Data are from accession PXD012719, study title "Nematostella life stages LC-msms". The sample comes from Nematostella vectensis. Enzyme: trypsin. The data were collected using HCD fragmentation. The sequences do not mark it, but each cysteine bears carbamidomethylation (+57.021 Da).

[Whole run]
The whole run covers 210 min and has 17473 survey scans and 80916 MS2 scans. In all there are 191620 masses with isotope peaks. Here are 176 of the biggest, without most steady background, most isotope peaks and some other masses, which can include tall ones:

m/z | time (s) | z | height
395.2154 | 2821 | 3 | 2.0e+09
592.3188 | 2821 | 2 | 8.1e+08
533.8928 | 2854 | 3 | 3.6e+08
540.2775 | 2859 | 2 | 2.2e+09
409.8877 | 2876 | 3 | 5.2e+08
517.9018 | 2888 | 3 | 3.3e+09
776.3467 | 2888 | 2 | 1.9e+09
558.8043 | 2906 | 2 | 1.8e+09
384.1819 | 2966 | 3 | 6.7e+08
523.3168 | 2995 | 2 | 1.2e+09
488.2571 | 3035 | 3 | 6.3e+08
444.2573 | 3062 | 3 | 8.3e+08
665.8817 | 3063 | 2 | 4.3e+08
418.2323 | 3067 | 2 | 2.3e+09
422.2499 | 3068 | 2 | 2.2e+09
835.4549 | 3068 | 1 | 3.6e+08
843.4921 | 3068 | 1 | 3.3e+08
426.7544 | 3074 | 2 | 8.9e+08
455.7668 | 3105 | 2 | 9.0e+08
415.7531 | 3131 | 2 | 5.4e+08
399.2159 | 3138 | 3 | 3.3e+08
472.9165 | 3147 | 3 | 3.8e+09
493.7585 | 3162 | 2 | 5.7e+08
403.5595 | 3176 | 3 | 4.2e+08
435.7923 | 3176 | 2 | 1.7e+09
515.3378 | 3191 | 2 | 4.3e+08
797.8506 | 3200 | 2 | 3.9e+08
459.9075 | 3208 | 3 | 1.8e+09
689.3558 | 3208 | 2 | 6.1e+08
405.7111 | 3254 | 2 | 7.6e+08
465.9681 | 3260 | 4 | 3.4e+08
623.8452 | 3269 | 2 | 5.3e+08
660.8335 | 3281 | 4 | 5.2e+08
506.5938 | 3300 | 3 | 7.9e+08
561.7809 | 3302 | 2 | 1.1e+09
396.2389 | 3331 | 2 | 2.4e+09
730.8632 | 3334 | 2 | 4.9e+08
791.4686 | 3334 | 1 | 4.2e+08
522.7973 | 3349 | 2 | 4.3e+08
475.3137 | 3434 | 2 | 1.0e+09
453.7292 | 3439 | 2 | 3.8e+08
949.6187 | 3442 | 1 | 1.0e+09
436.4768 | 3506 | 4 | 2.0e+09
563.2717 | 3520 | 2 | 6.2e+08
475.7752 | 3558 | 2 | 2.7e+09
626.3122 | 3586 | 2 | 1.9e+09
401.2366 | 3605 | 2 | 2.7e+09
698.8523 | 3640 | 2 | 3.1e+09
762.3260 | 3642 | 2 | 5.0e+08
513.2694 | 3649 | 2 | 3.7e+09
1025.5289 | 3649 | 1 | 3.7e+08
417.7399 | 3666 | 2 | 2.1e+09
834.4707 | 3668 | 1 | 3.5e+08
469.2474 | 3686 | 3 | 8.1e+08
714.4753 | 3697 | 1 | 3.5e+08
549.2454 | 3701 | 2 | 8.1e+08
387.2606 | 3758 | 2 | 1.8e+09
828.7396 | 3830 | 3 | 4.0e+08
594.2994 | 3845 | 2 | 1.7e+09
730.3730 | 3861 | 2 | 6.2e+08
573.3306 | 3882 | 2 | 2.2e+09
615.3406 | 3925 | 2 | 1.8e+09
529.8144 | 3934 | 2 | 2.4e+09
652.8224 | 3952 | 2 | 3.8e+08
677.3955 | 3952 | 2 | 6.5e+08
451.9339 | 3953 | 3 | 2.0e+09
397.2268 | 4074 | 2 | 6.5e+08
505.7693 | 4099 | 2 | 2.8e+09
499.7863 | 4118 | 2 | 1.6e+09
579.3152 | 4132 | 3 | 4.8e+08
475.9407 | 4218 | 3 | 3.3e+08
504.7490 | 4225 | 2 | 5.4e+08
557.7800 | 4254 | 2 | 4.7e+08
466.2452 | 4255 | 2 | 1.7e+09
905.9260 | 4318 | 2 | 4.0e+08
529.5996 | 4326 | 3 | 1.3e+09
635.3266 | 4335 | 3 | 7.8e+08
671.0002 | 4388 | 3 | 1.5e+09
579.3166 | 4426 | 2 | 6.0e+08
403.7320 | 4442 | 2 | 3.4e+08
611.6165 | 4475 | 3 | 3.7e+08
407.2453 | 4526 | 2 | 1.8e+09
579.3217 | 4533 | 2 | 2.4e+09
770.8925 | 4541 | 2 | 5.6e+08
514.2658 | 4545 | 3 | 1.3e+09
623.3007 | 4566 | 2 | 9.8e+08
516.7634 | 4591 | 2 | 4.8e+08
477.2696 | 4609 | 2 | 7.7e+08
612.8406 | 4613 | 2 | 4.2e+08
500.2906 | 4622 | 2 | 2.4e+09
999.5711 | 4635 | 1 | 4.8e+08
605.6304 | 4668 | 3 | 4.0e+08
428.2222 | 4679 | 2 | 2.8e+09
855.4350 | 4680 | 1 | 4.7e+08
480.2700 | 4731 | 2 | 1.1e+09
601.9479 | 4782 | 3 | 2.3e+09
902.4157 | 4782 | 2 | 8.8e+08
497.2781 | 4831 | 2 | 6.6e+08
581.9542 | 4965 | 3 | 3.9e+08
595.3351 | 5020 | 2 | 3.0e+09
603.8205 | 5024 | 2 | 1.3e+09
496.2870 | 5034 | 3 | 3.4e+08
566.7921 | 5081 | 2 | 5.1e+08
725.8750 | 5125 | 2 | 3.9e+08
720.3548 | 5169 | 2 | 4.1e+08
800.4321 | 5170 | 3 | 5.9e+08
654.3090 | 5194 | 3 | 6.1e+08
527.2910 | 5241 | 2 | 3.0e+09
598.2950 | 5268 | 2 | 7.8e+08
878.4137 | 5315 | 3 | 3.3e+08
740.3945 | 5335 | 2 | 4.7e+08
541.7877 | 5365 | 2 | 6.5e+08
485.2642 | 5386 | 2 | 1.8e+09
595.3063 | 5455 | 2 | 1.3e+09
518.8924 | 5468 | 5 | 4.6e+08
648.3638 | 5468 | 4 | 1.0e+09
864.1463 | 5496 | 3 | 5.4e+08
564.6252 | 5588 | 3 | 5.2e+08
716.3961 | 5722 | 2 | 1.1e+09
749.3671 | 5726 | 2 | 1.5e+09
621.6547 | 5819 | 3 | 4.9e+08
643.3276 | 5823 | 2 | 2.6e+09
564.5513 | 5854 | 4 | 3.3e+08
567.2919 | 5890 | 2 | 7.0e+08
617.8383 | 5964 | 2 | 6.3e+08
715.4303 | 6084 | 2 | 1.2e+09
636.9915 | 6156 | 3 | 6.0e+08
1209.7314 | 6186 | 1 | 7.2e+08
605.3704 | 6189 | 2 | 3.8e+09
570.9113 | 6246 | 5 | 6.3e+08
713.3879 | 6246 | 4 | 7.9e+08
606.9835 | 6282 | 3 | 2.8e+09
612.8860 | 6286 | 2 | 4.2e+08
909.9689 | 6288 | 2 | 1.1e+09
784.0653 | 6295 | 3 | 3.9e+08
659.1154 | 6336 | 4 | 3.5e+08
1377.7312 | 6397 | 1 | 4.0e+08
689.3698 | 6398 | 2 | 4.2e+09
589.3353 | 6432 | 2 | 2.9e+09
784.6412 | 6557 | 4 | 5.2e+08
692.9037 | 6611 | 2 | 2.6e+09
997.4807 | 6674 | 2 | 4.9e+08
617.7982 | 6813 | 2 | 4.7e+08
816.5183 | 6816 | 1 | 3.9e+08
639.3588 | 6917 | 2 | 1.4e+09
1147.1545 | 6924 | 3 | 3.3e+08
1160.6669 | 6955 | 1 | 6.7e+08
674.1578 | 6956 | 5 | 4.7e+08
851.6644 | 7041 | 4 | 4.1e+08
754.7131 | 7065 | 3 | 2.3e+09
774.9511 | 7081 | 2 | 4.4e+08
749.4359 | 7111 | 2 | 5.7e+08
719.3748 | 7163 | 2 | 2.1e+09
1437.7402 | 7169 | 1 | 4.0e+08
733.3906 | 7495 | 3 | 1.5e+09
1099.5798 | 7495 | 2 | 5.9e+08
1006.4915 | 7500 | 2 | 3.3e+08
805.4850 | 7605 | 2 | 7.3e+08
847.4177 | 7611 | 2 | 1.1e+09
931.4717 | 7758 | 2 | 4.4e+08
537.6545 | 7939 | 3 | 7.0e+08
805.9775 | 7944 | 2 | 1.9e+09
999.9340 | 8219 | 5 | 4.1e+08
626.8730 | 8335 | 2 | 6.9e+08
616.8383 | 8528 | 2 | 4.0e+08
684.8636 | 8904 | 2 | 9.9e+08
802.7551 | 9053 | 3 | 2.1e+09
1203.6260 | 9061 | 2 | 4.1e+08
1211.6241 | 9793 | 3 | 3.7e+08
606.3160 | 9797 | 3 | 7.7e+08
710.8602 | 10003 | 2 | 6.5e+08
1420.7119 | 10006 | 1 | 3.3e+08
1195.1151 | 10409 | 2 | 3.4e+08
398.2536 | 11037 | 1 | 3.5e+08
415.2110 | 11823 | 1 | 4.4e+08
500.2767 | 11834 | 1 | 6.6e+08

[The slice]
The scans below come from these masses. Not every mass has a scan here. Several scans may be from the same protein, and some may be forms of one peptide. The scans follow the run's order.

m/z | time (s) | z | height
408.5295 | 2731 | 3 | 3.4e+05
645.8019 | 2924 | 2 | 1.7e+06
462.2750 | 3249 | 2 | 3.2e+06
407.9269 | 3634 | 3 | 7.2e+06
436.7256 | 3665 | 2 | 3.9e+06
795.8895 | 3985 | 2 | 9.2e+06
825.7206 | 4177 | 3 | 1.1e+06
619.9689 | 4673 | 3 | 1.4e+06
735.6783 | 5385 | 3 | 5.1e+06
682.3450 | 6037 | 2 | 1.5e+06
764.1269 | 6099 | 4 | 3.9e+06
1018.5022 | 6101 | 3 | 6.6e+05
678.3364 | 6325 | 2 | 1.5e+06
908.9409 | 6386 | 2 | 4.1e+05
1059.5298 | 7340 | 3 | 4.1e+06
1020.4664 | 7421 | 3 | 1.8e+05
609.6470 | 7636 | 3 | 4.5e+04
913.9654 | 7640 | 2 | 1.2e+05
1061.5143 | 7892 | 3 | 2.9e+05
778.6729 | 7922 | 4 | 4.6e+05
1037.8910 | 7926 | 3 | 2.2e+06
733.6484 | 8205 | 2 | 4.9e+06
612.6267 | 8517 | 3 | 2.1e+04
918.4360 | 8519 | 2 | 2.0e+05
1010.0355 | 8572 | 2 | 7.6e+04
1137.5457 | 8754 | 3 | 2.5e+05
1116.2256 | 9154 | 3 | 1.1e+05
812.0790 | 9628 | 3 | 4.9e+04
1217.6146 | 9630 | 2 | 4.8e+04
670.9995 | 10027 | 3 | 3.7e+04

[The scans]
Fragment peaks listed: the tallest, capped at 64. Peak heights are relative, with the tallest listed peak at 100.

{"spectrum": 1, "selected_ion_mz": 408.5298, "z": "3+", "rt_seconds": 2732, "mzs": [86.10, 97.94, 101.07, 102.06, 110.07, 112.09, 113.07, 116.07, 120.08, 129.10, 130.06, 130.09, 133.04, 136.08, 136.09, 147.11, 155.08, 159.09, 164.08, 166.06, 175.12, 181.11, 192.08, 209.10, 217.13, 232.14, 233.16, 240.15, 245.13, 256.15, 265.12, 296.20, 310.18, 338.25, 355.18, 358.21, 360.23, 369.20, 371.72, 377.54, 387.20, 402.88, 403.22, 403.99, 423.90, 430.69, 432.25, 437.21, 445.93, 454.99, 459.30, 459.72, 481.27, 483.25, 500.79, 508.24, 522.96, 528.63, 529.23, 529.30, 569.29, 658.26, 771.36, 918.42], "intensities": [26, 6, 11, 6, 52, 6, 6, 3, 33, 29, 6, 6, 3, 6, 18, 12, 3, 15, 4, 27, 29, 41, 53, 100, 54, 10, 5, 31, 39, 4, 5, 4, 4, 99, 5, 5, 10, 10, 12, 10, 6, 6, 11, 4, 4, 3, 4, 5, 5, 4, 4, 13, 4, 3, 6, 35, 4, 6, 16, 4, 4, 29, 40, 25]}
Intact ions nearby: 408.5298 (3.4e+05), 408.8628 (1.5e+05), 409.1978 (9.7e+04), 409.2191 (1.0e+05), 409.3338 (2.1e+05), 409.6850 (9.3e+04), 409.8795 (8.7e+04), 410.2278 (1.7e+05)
Interpreted peaks:
ion	m/z
y1 +R	175.12
y2 +G	232.14
y3 +H	369.20
y4 +C	529.23
y4²⁺	265.12
y5 +E	658.26
y6 +I	771.36
y7 +F	918.42
y7²⁺	459.72
y8²⁺ +P	508.24
b2 +AH	209.10
a2	181.11
int(PF-CO)	217.13
int(PF)	245.13
int(PFI)	358.21
immonium L/I	86.10
immonium E	102.06
immonium H	110.07
immonium R-NH3	112.09
immonium F	120.08
immonium C(cam)	133.04
Putative IDs:
  AHPFIECHGR: 0.99
Protein: Collagen IV NC1 domain-containing protein (V9GW22)

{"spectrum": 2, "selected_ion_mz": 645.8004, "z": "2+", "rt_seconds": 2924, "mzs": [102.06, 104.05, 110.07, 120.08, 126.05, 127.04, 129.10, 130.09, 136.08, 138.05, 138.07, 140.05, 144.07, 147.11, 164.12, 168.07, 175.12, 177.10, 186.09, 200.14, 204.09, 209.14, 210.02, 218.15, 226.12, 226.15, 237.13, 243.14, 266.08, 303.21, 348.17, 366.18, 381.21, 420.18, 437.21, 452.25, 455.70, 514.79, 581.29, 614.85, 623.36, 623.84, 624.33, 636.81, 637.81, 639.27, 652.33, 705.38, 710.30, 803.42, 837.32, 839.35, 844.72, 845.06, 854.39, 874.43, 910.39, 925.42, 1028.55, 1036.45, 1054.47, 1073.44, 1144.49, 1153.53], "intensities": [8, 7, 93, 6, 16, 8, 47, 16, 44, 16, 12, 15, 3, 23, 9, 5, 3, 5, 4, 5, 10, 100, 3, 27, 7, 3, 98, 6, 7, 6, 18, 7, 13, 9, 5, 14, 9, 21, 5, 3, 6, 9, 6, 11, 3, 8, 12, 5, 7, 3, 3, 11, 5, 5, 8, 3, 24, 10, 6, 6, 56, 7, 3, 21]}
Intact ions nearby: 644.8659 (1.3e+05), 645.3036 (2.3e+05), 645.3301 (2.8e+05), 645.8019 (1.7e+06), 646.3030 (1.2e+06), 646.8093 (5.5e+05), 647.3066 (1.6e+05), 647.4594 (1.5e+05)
Interpreted peaks:
ion	m/z
y1 +K	147.11
y2 +A	218.15
y3 +Y	381.21
y4 +A	452.25
y5 +E	581.29
y6 +A	652.33
y8 +SD	854.39
y9 +A	925.42
y10 +E	1054.47
y11 +V	1153.53
b2 +HV	237.13
b3 +E	366.18
b4 +A	437.21
b6 +SD	639.27
b7 +A	710.30
b8 +E	839.35
b8²⁺	420.18
b9 +A	910.39
b9²⁺	455.70
b10 +Y	1073.44
b11 +A	1144.49
y1-H2O	129.10
y1-NH3	130.09
y2-H2O	200.14
y10-H2O	1036.45
b3-H2O	348.17
a2	209.14
immonium E	102.06
immonium H	110.07
immonium Y	136.08
Putative IDs:
  HVEASDAEAYAK: 0.99
Protein: Ras-related protein Rab-21 (NEMVEDRAFT_v1g172228, A7SMT0)

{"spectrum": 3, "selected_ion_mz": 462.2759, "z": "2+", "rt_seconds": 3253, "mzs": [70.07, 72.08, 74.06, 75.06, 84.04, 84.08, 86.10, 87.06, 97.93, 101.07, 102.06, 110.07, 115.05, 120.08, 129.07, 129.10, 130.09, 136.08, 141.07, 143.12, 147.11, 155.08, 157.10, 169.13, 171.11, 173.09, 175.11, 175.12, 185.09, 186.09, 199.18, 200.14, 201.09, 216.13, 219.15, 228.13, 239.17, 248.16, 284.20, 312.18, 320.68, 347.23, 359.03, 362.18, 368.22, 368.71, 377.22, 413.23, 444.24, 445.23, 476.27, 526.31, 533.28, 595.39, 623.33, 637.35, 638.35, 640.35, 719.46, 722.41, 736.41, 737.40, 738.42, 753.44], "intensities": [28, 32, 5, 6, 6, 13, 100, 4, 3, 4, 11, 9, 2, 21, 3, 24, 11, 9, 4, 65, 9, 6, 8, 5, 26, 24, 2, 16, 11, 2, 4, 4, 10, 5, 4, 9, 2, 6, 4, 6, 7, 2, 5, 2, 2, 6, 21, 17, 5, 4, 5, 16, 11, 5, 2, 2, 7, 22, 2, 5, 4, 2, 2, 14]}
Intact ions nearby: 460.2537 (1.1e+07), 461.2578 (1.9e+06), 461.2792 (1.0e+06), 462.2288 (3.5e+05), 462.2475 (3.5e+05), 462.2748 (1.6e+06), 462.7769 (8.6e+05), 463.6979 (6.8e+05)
Interpreted peaks:
ion	m/z
y1 +R	175.12
y2 +H	312.18
y3 +T	413.23
y4 +L	526.31
y5 +N	640.35
y5²⁺	320.68
y6 +L	753.44
y6²⁺	377.22
b2 +GI	171.11
b3 +L	284.20
y5-NH3	623.33
y6-NH3	736.41
y6-H2O²⁺	368.22
y6-NH3²⁺	368.71
a2	143.12
int(LN-CO)	200.14
int(LN)	228.13
immonium T	74.06
immonium L/I	86.10
immonium N	87.06
immonium H	110.07
Putative IDs:
  GILNLTHR: 0.99
Protein: Xaa-Pro dipeptidyl-peptidase C-terminal domain-containing protein (NEMVEDRAFT_v1g136834, A7SXL0)

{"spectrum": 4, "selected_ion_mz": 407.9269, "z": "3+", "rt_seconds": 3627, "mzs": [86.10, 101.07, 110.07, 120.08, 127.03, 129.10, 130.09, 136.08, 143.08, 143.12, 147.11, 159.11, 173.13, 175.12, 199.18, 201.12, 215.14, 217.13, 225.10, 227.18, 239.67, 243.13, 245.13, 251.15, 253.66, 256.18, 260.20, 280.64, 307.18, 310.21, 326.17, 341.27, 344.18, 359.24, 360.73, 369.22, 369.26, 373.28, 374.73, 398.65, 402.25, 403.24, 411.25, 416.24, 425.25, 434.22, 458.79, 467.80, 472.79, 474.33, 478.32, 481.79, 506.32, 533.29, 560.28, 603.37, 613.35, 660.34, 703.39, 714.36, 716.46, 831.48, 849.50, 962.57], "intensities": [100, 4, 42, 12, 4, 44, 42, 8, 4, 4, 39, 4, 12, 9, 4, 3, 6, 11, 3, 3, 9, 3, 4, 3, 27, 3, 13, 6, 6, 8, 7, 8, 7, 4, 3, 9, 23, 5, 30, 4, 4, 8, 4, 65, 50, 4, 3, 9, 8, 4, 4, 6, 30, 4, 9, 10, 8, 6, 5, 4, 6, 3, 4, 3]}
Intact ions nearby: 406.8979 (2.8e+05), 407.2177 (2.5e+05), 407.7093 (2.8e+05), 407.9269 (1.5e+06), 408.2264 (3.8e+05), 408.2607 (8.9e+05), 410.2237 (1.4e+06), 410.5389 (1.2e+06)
Interpreted peaks: none made
Putative IDs: none found

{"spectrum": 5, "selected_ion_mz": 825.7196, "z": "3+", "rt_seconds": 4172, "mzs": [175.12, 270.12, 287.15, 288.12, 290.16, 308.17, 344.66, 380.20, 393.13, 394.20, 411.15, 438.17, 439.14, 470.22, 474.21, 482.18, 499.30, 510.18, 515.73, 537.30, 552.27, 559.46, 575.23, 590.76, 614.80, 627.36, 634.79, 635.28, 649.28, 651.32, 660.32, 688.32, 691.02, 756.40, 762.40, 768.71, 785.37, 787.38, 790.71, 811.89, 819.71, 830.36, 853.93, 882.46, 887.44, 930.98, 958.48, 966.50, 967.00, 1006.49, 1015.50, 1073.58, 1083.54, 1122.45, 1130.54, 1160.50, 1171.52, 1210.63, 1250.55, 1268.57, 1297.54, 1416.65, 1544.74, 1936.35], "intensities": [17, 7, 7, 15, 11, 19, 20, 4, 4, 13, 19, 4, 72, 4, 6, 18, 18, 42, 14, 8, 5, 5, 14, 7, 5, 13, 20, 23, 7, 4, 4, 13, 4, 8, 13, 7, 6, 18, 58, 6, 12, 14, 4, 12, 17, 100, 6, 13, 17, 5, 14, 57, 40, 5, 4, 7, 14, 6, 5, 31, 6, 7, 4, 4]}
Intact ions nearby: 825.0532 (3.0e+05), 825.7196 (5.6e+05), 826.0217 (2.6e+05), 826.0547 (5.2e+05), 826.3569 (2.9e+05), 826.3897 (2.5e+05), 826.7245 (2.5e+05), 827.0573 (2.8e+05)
Interpreted peaks:
ion	m/z
y1 +R	175.12
y4 +PNL	499.30
y5 +Q	627.36
y6 +E	756.40
y7 +M	887.44
y8 +A	958.48
y9 +G	1015.50
y13	1416.65
y14 +K	1544.74
a2	287.15
Putative IDs:
  QWFGCHLKGETNGAMEQPNLR via the M+2 peak: 0.80
  Q(deam)WFGCHLKGETNGAMEQPNLR via the M+1 peak: 0.05
A deamidated peptide is hard to tell from a heavier isotope of the unmodified one.
Protein: Xaa-Pro dipeptidyl-peptidase C-terminal domain-containing protein (NEMVEDRAFT_v1g136834, A7SXL0)

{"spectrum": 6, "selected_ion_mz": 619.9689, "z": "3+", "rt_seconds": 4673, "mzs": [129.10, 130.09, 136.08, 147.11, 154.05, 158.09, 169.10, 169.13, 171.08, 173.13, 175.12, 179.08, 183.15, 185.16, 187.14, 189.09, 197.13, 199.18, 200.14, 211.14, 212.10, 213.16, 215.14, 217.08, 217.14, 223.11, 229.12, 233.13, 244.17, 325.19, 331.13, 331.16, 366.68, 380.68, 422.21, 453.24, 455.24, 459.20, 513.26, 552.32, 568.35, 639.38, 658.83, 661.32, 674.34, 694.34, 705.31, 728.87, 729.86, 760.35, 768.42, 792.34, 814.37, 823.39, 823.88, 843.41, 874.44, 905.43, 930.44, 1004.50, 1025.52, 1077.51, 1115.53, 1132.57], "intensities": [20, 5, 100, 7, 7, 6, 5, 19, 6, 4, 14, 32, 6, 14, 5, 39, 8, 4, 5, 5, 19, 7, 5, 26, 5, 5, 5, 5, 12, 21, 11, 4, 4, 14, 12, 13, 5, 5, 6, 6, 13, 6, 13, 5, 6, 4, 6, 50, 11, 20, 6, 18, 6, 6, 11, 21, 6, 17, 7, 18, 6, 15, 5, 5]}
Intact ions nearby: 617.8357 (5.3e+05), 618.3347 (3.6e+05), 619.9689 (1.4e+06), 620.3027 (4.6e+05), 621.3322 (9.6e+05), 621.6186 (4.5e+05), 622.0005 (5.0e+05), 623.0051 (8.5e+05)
Interpreted peaks:
ion	m/z
y1 +K	147.11
y5	705.31
y6 +S	792.34
y7 +L	905.43
y8 +V	1004.50
y9 +Q	1132.57
y12²⁺ +PNL	728.87
b2 +SE	217.08
b3 +N	331.13
y1-H2O	129.10
y1-NH3	130.09
y9-NH3	1115.53
a2	189.09
int(PNL)	325.19
int(PNLQ)	453.24
Putative IDs:
  SENAPNLQVLSFCHNK: 0.99
Protein: Uncharacterized protein (NEMVEDRAFT_v1g222210, A7T4H0)

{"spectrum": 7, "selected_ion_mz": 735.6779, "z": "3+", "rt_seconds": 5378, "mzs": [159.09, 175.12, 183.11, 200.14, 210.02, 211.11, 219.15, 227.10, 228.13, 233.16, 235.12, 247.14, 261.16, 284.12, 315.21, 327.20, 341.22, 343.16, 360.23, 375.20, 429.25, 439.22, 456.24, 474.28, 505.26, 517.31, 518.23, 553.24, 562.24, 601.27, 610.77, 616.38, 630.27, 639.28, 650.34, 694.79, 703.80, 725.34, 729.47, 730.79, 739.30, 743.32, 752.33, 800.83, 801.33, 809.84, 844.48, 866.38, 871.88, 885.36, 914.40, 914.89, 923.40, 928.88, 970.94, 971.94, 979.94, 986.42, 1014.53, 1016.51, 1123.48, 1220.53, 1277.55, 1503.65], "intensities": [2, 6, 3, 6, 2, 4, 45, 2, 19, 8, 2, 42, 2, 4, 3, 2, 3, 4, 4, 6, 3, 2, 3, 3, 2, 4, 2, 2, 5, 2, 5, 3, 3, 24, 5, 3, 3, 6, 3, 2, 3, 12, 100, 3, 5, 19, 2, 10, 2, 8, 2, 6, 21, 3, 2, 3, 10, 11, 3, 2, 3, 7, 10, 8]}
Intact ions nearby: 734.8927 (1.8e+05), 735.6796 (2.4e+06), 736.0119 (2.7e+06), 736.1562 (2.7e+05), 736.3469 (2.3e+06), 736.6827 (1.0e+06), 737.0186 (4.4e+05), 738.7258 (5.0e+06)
Interpreted peaks:
ion	m/z
y1 +R	175.12
y4 +CGL	505.26
y6 +GY	725.34
y7 +C	885.36
y8 +T	986.42
y9 +H	1123.48
y9²⁺	562.24
y10 +P	1220.53
y10²⁺	610.77
y11 +G	1277.55
y11²⁺	639.28
y12²⁺ +E	703.80
y13 +P	1503.65
y13²⁺	752.33
y14²⁺ +D	809.84
y15²⁺ +L	866.38
y16²⁺ +N	923.40
y17²⁺ +I	979.94
b2 +VF	247.14
b3 +I	360.23
y9-H2O²⁺	553.24
y11-H2O²⁺	630.27
y12-H2O²⁺	694.79
y13-H2O²⁺	743.32
y14-H2O²⁺	800.83
y14-NH3²⁺	801.33
y16-H2O²⁺	914.40
y16-NH3²⁺	914.89
y17-H2O²⁺	970.94
a2	219.15
int(IN-CO)	200.14
int(PE)	227.10
int(IN)	228.13
int(FI-CO)	233.16
int(PH)	235.12
int(FI)	261.16
int(PEG)	284.12
int(INL)	341.22
int(NLD)	343.16
int(FIN)	375.20
int(INLD)	456.24
int(PEGPH)	518.23
Putative IDs:
  VFINLDPEGPHTCGYCGLR: 0.99
Protein: Complex I-13kD-A (NEMVEDRAFT_v1g90763, A7RRE7)

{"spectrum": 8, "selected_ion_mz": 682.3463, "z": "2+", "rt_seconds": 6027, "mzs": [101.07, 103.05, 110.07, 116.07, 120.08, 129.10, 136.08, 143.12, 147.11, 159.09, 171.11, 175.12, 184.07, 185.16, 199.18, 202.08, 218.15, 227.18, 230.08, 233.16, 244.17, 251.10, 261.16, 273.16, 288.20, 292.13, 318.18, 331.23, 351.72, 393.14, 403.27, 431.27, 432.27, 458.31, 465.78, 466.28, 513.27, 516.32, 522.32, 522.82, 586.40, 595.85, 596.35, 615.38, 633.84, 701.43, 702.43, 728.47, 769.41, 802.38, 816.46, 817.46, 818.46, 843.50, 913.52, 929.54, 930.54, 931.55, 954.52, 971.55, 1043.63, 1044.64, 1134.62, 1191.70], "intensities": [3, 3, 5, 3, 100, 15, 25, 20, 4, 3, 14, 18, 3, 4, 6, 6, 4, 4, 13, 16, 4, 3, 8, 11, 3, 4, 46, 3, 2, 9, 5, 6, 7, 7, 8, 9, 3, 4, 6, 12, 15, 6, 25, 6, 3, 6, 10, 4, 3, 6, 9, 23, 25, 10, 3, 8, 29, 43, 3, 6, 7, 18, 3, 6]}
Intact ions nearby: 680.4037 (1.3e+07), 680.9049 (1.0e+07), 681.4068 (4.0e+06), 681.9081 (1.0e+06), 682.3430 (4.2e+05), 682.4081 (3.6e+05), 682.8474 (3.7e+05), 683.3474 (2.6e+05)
Interpreted peaks:
ion	m/z
y1 +K	147.11
y2 +A	218.15
y3 +I	331.23
y5 +NA	516.32
y6 +V	615.38
y7 +I	728.47
y8 +D	843.50
y9 +Q	971.55
y10 +Y	1134.62
b2 +ND	230.08
b3 +Y	393.14
y1-H2O	129.10
y9-NH3	954.52
a2	202.08
immonium Q	101.07
immonium Y	136.08
Putative IDs:
  NDYQDIVNAIAK: 0.90
Protein: Ras-GAP domain-containing protein (NEMVEDRAFT_v1g218988, A7SXE3)

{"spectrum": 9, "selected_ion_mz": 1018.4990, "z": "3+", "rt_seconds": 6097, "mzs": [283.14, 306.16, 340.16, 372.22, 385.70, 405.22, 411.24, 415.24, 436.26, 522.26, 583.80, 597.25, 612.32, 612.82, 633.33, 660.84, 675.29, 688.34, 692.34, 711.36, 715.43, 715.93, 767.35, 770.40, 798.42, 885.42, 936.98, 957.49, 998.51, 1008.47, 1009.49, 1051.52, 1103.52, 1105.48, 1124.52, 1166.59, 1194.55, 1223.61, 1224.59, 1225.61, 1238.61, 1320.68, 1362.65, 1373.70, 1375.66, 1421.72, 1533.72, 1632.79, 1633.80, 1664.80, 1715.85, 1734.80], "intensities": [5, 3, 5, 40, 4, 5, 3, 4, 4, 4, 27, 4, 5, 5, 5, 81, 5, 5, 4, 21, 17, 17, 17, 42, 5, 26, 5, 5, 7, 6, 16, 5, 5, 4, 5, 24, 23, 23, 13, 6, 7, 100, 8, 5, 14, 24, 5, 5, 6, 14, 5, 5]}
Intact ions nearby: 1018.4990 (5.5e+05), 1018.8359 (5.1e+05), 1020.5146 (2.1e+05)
Interpreted peaks:
ion	m/z
y2 +MR	306.16
y3 +V	405.22
y5 +VE	633.33
y6 +H	770.40
y6²⁺	385.70
y7 +D	885.42
y8 +I	998.51
y10 +PA	1166.59
y10²⁺	583.80
y11 +G	1223.61
y11²⁺	612.32
y12 +P	1320.68
y12²⁺	660.84
y13 +T	1421.72
y13²⁺	711.36
y20²⁺	1103.52
b9	1008.47
b10 +W	1194.55
b12 +PA	1362.65
b14 +NG	1533.72
b14²⁺	767.35
b15 +V	1632.79
y9-H2O	1051.52
int(PAN)	283.14
int(PANG)	340.16
int(PGPAI)	436.26
y11²⁺ isotope	612.82
b15 isotope	1633.80
Putative IDs:
  AIVGPWSHCWPANGVTPGPAIDHVEVMR: 0.99
Protein: Xaa-Pro dipeptidyl-peptidase C-terminal domain-containing protein (NEMVEDRAFT_v1g136834, A7SXL0)

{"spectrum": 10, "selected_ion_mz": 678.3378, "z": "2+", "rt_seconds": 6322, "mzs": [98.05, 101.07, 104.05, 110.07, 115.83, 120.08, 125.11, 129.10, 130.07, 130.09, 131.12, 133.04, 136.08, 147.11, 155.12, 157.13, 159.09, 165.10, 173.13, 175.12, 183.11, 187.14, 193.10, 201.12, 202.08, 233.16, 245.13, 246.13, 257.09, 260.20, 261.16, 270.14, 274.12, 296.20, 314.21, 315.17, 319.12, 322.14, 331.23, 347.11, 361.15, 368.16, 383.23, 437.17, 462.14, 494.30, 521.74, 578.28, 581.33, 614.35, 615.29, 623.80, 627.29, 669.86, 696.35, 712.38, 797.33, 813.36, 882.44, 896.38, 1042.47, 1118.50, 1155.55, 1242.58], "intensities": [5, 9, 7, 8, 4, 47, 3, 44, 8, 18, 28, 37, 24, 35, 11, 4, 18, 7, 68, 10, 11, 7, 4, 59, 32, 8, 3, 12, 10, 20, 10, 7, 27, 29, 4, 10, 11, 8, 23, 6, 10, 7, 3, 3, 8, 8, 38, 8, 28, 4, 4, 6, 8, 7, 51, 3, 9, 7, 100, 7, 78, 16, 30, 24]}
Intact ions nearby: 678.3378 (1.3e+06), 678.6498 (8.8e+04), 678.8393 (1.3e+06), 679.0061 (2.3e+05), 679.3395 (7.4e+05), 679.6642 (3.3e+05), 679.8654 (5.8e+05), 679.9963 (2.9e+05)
Interpreted peaks:
ion	m/z
y1 +K	147.11
y2 +L	260.20
y3 +A	331.23
y4 +Y	494.30
y5 +S	581.33
y6 +D	696.35
y7 +W	882.44
y8 +C	1042.47
y8²⁺	521.74
y9 +L	1155.55
y9²⁺	578.28
y10 +S	1242.58
b2 +LS	201.12
b3 +L	314.21
y1-H2O	129.10
y1-NH3	130.09
b2-H2O	183.11
b3-H2O	296.20
a2	173.13
int(LC-CO)	246.13
int(LC)	274.12
int(CW-CO)	319.12
int(SYA)	322.14
int(CW)	347.11
int(SLC)	361.15
int(DSYA)	437.17
int(CWD)	462.14
immonium C(cam)	133.04
immonium Y	136.08
immonium W	159.09
Putative IDs:
  LSLCWDSYALK: 0.99
Protein: Xaa-Pro dipeptidyl-peptidase C-terminal domain-containing protein (NEMVEDRAFT_v1g136834, A7SXL0)

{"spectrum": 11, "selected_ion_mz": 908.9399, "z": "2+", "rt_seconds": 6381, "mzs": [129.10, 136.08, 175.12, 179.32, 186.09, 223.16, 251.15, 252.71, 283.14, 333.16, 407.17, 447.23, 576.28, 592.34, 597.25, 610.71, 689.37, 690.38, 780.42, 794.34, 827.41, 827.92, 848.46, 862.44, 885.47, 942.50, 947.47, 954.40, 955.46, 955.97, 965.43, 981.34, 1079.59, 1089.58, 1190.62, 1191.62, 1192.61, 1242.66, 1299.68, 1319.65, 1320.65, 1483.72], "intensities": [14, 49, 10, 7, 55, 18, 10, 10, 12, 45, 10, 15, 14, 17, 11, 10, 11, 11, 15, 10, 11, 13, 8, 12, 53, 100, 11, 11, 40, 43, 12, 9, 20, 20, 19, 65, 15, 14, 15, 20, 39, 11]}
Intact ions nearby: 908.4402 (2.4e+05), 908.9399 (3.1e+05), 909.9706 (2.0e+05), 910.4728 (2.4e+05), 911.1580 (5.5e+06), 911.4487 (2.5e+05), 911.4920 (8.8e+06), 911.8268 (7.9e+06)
Interpreted peaks:
ion	m/z
y1 +R	175.12
y4 +SNA	447.23
y5 +E	576.28
y8 +PVI	885.47
y9 +G	942.50
y10 +F	1089.58
y11 +T	1190.62
y12 +E	1319.65
b2 +AN	186.09
b3 +F	333.16
immonium Y	136.08
y11 isotope	1191.62
y12 isotope	1320.65
Putative IDs:
  ANFYETFGPVIESNAR via the M+2 peak: 0.99
Protein: Uncharacterized protein (NEMVEDRAFT_v1g240013, A7RQP4)

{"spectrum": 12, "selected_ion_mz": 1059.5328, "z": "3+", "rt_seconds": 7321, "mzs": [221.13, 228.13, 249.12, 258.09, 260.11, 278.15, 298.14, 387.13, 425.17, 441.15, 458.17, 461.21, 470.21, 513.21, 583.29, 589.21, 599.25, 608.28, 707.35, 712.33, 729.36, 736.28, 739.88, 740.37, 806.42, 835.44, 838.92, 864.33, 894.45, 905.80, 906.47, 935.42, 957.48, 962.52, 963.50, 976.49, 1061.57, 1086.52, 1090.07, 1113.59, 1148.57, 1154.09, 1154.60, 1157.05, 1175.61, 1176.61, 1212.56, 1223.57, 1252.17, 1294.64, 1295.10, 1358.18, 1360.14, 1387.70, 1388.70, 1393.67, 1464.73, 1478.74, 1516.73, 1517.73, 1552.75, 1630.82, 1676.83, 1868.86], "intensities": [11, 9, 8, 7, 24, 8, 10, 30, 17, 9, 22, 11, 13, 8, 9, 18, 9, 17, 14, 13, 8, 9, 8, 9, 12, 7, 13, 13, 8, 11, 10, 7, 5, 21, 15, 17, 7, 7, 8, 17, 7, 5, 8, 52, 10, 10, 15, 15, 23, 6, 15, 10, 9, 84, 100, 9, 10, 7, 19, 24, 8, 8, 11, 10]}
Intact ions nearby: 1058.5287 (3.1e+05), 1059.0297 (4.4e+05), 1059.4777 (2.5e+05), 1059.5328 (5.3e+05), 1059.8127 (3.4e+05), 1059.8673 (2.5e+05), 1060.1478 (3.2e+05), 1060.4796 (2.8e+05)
Interpreted peaks:
ion	m/z
y10	1113.59
y13 +PHM	1478.74
y13²⁺	739.88
y15 +PT	1676.83
y15²⁺	838.92
y17²⁺ +FQ	976.49
y20²⁺ +ELL	1154.09
y22²⁺ +PV	1252.17
y24²⁺ +PD	1358.18
b2 +FT	249.12
b4 +PD	461.21
y16-NH3²⁺	894.45
b17-H2O²⁺	957.48
a2	221.13
y13²⁺ isotope	740.37
y20²⁺ isotope	1154.60
Putative IDs:
  FTPDPDPVELLFQPTPHMPTQTATEPIR via the M+1 peak: 0.90
Protein: Uncharacterized protein (NEMVEDRAFT_v1g222210, A7T4H0)

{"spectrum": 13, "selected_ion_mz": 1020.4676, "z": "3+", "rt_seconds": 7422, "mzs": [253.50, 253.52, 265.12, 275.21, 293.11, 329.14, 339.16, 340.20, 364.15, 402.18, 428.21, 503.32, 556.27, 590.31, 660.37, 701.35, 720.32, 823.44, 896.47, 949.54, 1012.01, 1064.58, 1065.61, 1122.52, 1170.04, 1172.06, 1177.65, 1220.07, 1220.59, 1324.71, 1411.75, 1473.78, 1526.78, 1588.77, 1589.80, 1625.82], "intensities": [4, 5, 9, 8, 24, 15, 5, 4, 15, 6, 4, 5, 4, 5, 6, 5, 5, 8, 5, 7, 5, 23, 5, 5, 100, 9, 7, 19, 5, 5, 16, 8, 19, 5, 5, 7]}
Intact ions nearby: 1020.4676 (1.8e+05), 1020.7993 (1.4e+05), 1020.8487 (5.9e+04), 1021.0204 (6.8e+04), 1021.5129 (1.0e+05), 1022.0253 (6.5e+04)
Interpreted peaks:
ion	m/z
y6	660.37
y7 +Y	823.44
y10²⁺ +DKL	590.31
y12 +FF	1473.78
y13 +D	1588.77
y20²⁺	1170.04
b2 +YE	293.11
b3 +A	364.15
b6 +EQV	720.32
a2	265.12
int(AEQ)	329.14
int(AEQV)	428.21
Putative IDs:
  YEAEQVPCSSTSMDFFDKLYSEGIVR via the M+1 peak: 0.90
Protein: Cilia- and flagella-associated protein 300 (NEMVEDRAFT_v1g237431, A7SQG7)

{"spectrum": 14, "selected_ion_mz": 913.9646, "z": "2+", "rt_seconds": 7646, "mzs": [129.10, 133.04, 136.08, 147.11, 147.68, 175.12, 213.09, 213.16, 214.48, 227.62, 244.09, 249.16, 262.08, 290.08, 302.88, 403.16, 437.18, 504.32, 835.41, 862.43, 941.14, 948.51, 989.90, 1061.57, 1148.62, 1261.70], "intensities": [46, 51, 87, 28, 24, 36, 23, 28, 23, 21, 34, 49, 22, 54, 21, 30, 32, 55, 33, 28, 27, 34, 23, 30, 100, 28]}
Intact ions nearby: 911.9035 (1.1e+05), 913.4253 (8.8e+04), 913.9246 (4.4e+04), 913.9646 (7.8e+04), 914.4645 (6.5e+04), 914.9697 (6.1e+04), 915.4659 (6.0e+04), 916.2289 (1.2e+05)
Interpreted peaks:
ion	m/z
y1 +K	147.11
y4 +PFL	504.32
y7 +DSE	835.41
y8 +L	948.51
y9 +L	1061.57
y10 +S	1148.62
y11 +I	1261.70
b3 +YLC	437.18
y1-H2O	129.10
a2	249.16
int(CE-CO)	262.08
int(CE)	290.08
int(LCE)	403.16
immonium C(cam)	133.04
immonium Y	136.08
Putative IDs:
  YLCEISLLDSEPFLK: 0.99
Protein: Cyclin-A2 (NEMVEDRAFT_v1g188880, A7SEI5)

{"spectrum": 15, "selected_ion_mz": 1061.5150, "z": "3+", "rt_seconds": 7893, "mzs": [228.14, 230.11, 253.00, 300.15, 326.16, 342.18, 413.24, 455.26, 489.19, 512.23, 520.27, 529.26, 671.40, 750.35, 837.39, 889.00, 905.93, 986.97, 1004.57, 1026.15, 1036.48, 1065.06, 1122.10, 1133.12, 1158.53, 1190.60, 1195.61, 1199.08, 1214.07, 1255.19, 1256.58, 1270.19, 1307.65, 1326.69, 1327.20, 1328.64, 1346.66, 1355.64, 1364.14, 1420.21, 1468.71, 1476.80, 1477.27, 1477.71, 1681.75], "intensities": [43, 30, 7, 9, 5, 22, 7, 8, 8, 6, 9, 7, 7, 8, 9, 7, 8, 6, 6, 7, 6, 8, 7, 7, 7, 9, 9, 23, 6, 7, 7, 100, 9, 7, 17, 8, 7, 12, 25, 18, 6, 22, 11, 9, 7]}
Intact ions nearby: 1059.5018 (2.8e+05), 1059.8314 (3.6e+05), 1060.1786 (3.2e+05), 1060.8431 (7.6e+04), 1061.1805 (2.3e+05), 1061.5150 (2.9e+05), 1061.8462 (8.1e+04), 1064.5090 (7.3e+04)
Interpreted peaks:
ion	m/z
y5	520.27
y7 +ET	750.35
y8 +S	837.39
y15	1681.75
y17²⁺ +YK	986.97
y18²⁺ +V	1036.48
y21²⁺ +PLD	1199.08
y22²⁺ +N(deam)	1256.58
y24²⁺ +NT	1364.14
y26²⁺ +NI	1477.71
b2 +NL	228.14
b3 +N	342.18
b4 +I	455.26
y26-H2O²⁺	1468.71
b12-NH3	1355.64
Putative IDs:
  NLNINTN(deam)PLDVYKGWVNQMESETGQTSK via the M+1 peak: 0.50
  NLNINTNPLDVYKGWVNQMESETGQTSK via the M+2 peak: 0.20
  NLNIN(deam)TNPLDVYKGWVNQMESETGQTSK via the M+1 peak: 0.20
A deamidated peptide is hard to tell from a heavier isotope of the unmodified one.
Protein: Ras-GAP domain-containing protein (NEMVEDRAFT_v1g218988, A7SXE3)

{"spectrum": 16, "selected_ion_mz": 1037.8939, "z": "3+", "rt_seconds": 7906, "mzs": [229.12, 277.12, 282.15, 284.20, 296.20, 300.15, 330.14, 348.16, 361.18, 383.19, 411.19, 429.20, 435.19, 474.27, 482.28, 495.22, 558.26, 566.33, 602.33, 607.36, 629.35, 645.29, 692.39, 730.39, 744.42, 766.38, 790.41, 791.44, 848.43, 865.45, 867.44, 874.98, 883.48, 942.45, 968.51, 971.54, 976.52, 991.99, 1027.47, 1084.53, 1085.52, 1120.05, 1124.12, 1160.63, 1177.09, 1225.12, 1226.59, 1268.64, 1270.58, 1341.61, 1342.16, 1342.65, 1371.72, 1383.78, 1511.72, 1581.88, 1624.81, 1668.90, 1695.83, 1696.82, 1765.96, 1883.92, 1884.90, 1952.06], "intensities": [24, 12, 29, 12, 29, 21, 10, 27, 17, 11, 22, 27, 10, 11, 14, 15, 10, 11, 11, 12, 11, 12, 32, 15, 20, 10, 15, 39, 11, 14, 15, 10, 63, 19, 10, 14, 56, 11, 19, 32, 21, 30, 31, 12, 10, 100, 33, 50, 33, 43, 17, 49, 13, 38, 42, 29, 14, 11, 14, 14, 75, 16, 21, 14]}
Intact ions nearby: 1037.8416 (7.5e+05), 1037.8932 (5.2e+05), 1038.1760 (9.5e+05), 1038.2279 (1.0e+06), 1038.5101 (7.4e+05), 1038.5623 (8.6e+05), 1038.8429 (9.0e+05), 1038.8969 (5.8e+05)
Interpreted peaks:
ion	m/z
y5	607.36
y6 +H	744.42
y8 +NI	971.54
y12	1383.78
y12²⁺	692.39
y14 +PT	1581.88
y14²⁺	791.44
y15 +S	1668.90
y16 +P	1765.96
y16²⁺	883.48
y17 +W	1952.06
y17²⁺	976.52
y20²⁺ +PVV	1124.12
b3 +LAV	284.20
b8	865.45
b11 +PVV	1160.63
y16-NH3²⁺	874.98
int(PSP)	282.15
int(PVV)	296.20
int(TPT)	300.15
int(PSY-H2O)	330.14
int(PSY)	348.16
int(PSPT)	383.19
int(SPSY)	435.19
int(PVVW)	482.28
int(PSYF)	495.22
Putative IDs:
  LAVSPSYFPVVWPSPTPTTLNIHYGVLR: 0.90
Protein: Xaa-Pro dipeptidyl-peptidase C-terminal domain-containing protein (NEMVEDRAFT_v1g136834, A7SXL0)

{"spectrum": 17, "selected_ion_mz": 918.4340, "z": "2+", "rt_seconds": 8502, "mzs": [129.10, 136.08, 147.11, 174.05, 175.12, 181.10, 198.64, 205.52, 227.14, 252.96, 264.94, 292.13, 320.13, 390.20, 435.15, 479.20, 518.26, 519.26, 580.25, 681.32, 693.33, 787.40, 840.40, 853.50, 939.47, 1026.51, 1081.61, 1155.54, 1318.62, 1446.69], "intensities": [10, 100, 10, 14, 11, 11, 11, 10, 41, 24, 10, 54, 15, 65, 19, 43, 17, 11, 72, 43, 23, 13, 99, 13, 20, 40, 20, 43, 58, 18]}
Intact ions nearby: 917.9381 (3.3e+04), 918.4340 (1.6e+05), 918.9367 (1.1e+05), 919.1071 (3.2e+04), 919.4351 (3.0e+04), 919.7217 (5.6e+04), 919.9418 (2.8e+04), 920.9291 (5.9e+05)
Interpreted peaks:
ion	m/z
y1 +R	175.12
y4 +GCS	479.20
y5 +T	580.25
y6 +I	693.33
y7 +F	840.40
y8 +V	939.47
y9 +S	1026.51
y10 +E	1155.54
y11 +Y	1318.62
y12 +Q	1446.69
b2 +(ac)-AL	227.14
b3 +Y	390.20
b4 +Q	518.26
b5 +Y	681.32
int(YQ)	292.13
immonium Y	136.08
Putative IDs:
  (ac)-ALYQYESVFITGCSR: 0.99
Protein: C-factor (NEMVEDRAFT_v1g158927, A7RI22)

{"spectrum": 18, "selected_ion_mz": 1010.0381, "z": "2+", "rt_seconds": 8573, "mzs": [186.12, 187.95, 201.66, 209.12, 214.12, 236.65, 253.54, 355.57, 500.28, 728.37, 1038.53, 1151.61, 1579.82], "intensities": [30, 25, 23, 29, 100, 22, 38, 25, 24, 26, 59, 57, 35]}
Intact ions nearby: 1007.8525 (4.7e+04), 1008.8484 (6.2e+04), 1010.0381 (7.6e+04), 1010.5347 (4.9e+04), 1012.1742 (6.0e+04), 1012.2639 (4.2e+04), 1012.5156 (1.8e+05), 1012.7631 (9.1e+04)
Interpreted peaks:
ion	m/z
y10	1038.53
y11 +I	1151.61
b2 +NV	214.12
a2	186.12
Putative IDs:
  NVVQNEALIAMTVMASTVK: 0.60
Protein: Uncharacterized protein (NEMVEDRAFT_v1g238452, A7RI49), if the peptide is right

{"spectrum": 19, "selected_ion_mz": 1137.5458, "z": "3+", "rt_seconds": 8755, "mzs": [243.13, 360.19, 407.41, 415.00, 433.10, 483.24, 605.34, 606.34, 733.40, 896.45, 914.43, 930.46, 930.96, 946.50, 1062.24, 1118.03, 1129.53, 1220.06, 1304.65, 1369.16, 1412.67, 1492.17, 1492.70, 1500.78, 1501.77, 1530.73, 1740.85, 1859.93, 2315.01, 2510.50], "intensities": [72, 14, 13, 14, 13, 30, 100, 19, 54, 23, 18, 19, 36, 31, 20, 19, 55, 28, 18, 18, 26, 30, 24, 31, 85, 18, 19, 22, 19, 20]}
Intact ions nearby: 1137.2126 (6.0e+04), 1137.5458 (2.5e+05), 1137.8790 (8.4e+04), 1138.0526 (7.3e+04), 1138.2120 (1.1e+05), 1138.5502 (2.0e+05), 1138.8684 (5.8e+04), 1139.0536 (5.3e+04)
Interpreted peaks:
ion	m/z
y5	605.34
y6 +Q	733.40
y8 +NV	946.50
y11 +QET	1304.65
y13 +PV	1500.78
y16 +PMM	1859.93
y16²⁺	930.46
y16²⁺ isotope	930.96
y13 isotope	1501.77
Putative IDs:
  NDYSFWLSTPEPIPMMPVQETNVQPYIGR via the M+1 peak: 0.60
Protein: Collagen IV NC1 domain-containing protein (V9GW22), if the peptide is right

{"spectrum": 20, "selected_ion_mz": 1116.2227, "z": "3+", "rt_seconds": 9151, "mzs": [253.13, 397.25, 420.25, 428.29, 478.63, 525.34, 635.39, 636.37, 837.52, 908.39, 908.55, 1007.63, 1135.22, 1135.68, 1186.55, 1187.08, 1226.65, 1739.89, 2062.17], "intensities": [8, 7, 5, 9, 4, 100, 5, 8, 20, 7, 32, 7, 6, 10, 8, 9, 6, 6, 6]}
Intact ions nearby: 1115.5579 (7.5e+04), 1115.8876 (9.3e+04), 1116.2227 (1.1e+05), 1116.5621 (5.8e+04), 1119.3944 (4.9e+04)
Interpreted peaks:
ion	m/z
y4	428.29
y5 +P	525.34
y8 +ALQ	837.52
y9 +A	908.55
y10 +V	1007.63
y11 +Q	1135.68
y6-NH3	636.37
Putative IDs:
  QEWSN(deam)GSVGMLGMSWGGFNALQVAALQPPALK via the M+1 peak: 0.25
  QEWSNGSVGMLGMSWGGFNALQVAALQPPALK via the M+2 peak: 0.25
  QEWSNGSVGMLGMSWGGFN(deam)ALQVAALQPPALK via the M+1 peak: 0.05
A deamidated peptide is hard to tell from a heavier isotope of the unmodified one.
Protein: Xaa-Pro dipeptidyl-peptidase C-terminal domain-containing protein (NEMVEDRAFT_v1g136834, A7SXL0), if the peptide is right

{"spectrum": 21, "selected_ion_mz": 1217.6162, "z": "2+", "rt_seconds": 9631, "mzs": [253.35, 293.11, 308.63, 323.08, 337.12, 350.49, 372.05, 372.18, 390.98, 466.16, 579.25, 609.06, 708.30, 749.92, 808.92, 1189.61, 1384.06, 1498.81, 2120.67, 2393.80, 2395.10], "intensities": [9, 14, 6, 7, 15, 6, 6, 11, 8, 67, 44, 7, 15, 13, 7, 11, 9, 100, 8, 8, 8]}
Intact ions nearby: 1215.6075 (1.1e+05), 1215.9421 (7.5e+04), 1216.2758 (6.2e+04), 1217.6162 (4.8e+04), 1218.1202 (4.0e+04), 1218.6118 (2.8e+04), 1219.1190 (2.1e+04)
Interpreted peaks:
ion	m/z
y9	1189.61
y12 +PLV	1498.81
y12²⁺	749.92
b2 +(ac)-MY	337.12
b3 +E	466.16
b4 +I	579.25
b5 +E	708.30
int(YE)	293.11
int(EIE)	372.18
Putative IDs:
  (ac)-MYEIEEVPLVWIELKDETR: 0.90
Protein: Xaa-Pro dipeptidyl-peptidase C-terminal domain-containing protein (NEMVEDRAFT_v1g136834, A7SXL0)

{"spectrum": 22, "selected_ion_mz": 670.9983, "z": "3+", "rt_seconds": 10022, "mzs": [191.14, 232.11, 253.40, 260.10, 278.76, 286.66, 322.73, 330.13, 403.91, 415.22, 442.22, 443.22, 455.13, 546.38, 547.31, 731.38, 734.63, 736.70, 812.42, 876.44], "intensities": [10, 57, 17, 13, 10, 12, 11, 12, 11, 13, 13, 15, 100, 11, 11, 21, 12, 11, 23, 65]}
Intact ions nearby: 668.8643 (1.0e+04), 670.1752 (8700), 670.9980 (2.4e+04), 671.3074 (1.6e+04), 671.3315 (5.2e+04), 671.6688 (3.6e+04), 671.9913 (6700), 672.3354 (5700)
Interpreted peaks: none made
Putative IDs: no reliable match

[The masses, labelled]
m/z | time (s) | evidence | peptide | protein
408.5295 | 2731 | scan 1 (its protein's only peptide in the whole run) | AHPFIECHGR | Collagen IV NC1 domain-containing protein (V9GW22) (rests on one peptide)
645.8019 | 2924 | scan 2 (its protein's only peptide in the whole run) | HVEASDAEAYAK | Ras-related protein Rab-21 (A7SMT0) (rests on one peptide)
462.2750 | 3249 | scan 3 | GILNLTHR | Xaa-Pro dipeptidyl-peptidase C-terminal domain-containing protein (A7SXL0)
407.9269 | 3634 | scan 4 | unknown | -
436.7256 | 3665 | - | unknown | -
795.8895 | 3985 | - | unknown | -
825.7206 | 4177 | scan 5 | QWFGCHLKGETNGAMEQPNLR via the M+2 peak (uncertain) | Xaa-Pro dipeptidyl-peptidase C-terminal domain-containing protein (A7SXL0)
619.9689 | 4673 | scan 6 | SENAPNLQVLSFCHNK | Uncharacterized protein (A7T4H0)
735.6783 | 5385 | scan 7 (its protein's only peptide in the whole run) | VFINLDPEGPHTCGYCGLR | Complex I-13kD-A (A7RRE7) (rests on one peptide)
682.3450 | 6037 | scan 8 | NDYQDIVNAIAK | Ras-GAP domain-containing protein (A7SXE3)
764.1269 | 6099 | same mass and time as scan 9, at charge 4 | AIVGPWSHCWPANGVTPGPAIDHVEVMR | Xaa-Pro dipeptidyl-peptidase C-terminal domain-containing protein (A7SXL0)
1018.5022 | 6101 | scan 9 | AIVGPWSHCWPANGVTPGPAIDHVEVMR | Xaa-Pro dipeptidyl-peptidase C-terminal domain-containing protein (A7SXL0)
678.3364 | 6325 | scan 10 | LSLCWDSYALK | Xaa-Pro dipeptidyl-peptidase C-terminal domain-containing protein (A7SXL0)
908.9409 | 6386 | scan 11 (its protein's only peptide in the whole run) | ANFYETFGPVIESNAR via the M+2 peak | Uncharacterized protein (A7RQP4) (rests on one peptide)
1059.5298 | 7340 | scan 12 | FTPDPDPVELLFQPTPHMPTQTATEPIR via the M+1 peak | Uncharacterized protein (A7T4H0)
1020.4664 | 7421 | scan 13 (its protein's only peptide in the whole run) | YEAEQVPCSSTSMDFFDKLYSEGIVR via the M+1 peak | Cilia- and flagella-associated protein 300 (A7SQG7) (rests on one peptide)
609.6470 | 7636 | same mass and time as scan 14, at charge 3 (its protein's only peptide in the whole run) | YLCEISLLDSEPFLK | Cyclin-A2 (A7SEI5) (rests on one peptide)
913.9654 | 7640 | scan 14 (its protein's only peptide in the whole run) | YLCEISLLDSEPFLK | Cyclin-A2 (A7SEI5) (rests on one peptide)
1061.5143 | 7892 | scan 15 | NLNINTN(deam)PLDVYKGWVNQMESETGQTSK via the M+1 peak (uncertain) | Ras-GAP domain-containing protein (A7SXE3)
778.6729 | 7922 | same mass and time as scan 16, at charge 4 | LAVSPSYFPVVWPSPTPTTLNIHYGVLR | Xaa-Pro dipeptidyl-peptidase C-terminal domain-containing protein (A7SXL0)
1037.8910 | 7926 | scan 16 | LAVSPSYFPVVWPSPTPTTLNIHYGVLR | Xaa-Pro dipeptidyl-peptidase C-terminal domain-containing protein (A7SXL0)
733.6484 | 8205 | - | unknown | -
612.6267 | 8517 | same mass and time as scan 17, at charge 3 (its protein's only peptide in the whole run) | (ac)-ALYQYESVFITGCSR | C-factor (A7RI22) (rests on one peptide)
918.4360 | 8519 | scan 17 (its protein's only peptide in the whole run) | (ac)-ALYQYESVFITGCSR | C-factor (A7RI22) (rests on one peptide)
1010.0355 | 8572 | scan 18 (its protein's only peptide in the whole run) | NVVQNEALIAMTVMASTVK (uncertain) | Uncharacterized protein (A7RI49), if the peptide is right (rests on one peptide)
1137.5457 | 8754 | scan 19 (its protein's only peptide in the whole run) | NDYSFWLSTPEPIPMMPVQETNVQPYIGR via the M+1 peak (uncertain) | Collagen IV NC1 domain-containing protein (V9GW22), if the peptide is right (rests on one peptide)
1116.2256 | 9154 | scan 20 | QEWSN(deam)GSVGMLGMSWGGFNALQVAALQPPALK via the M+1 peak (only a guess) | Xaa-Pro dipeptidyl-peptidase C-terminal domain-containing protein (A7SXL0), if the peptide is right
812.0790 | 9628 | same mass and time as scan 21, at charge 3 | (ac)-MYEIEEVPLVWIELKDETR | Xaa-Pro dipeptidyl-peptidase C-terminal domain-containing protein (A7SXL0)
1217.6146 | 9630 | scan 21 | (ac)-MYEIEEVPLVWIELKDETR | Xaa-Pro dipeptidyl-peptidase C-terminal domain-containing protein (A7SXL0)
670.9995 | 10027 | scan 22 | unknown | -

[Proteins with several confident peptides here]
- Scans 3, 5, 9, 10, 16 and 21: 6 peptides of Xaa-Pro dipeptidyl-peptidase C-terminal domain-containing protein (NEMVEDRAFT_v1g136834, A7SXL0). These scans cover residues 1-19, 264-312, 409-419, 462-469 and 507-534 of its 536 residues. Scan 20 may belong here too.
- Scans 6 and 12: 2 peptides of Uncharacterized protein (NEMVEDRAFT_v1g222210, A7T4H0). These scans cover residues 384-411 and 434-449 of its 846 residues.
- Scans 8 and 15: 2 peptides of Ras-GAP domain-containing protein (NEMVEDRAFT_v1g218988, A7SXE3). These scans cover residues 172-199 and 502-513 of its 794 residues.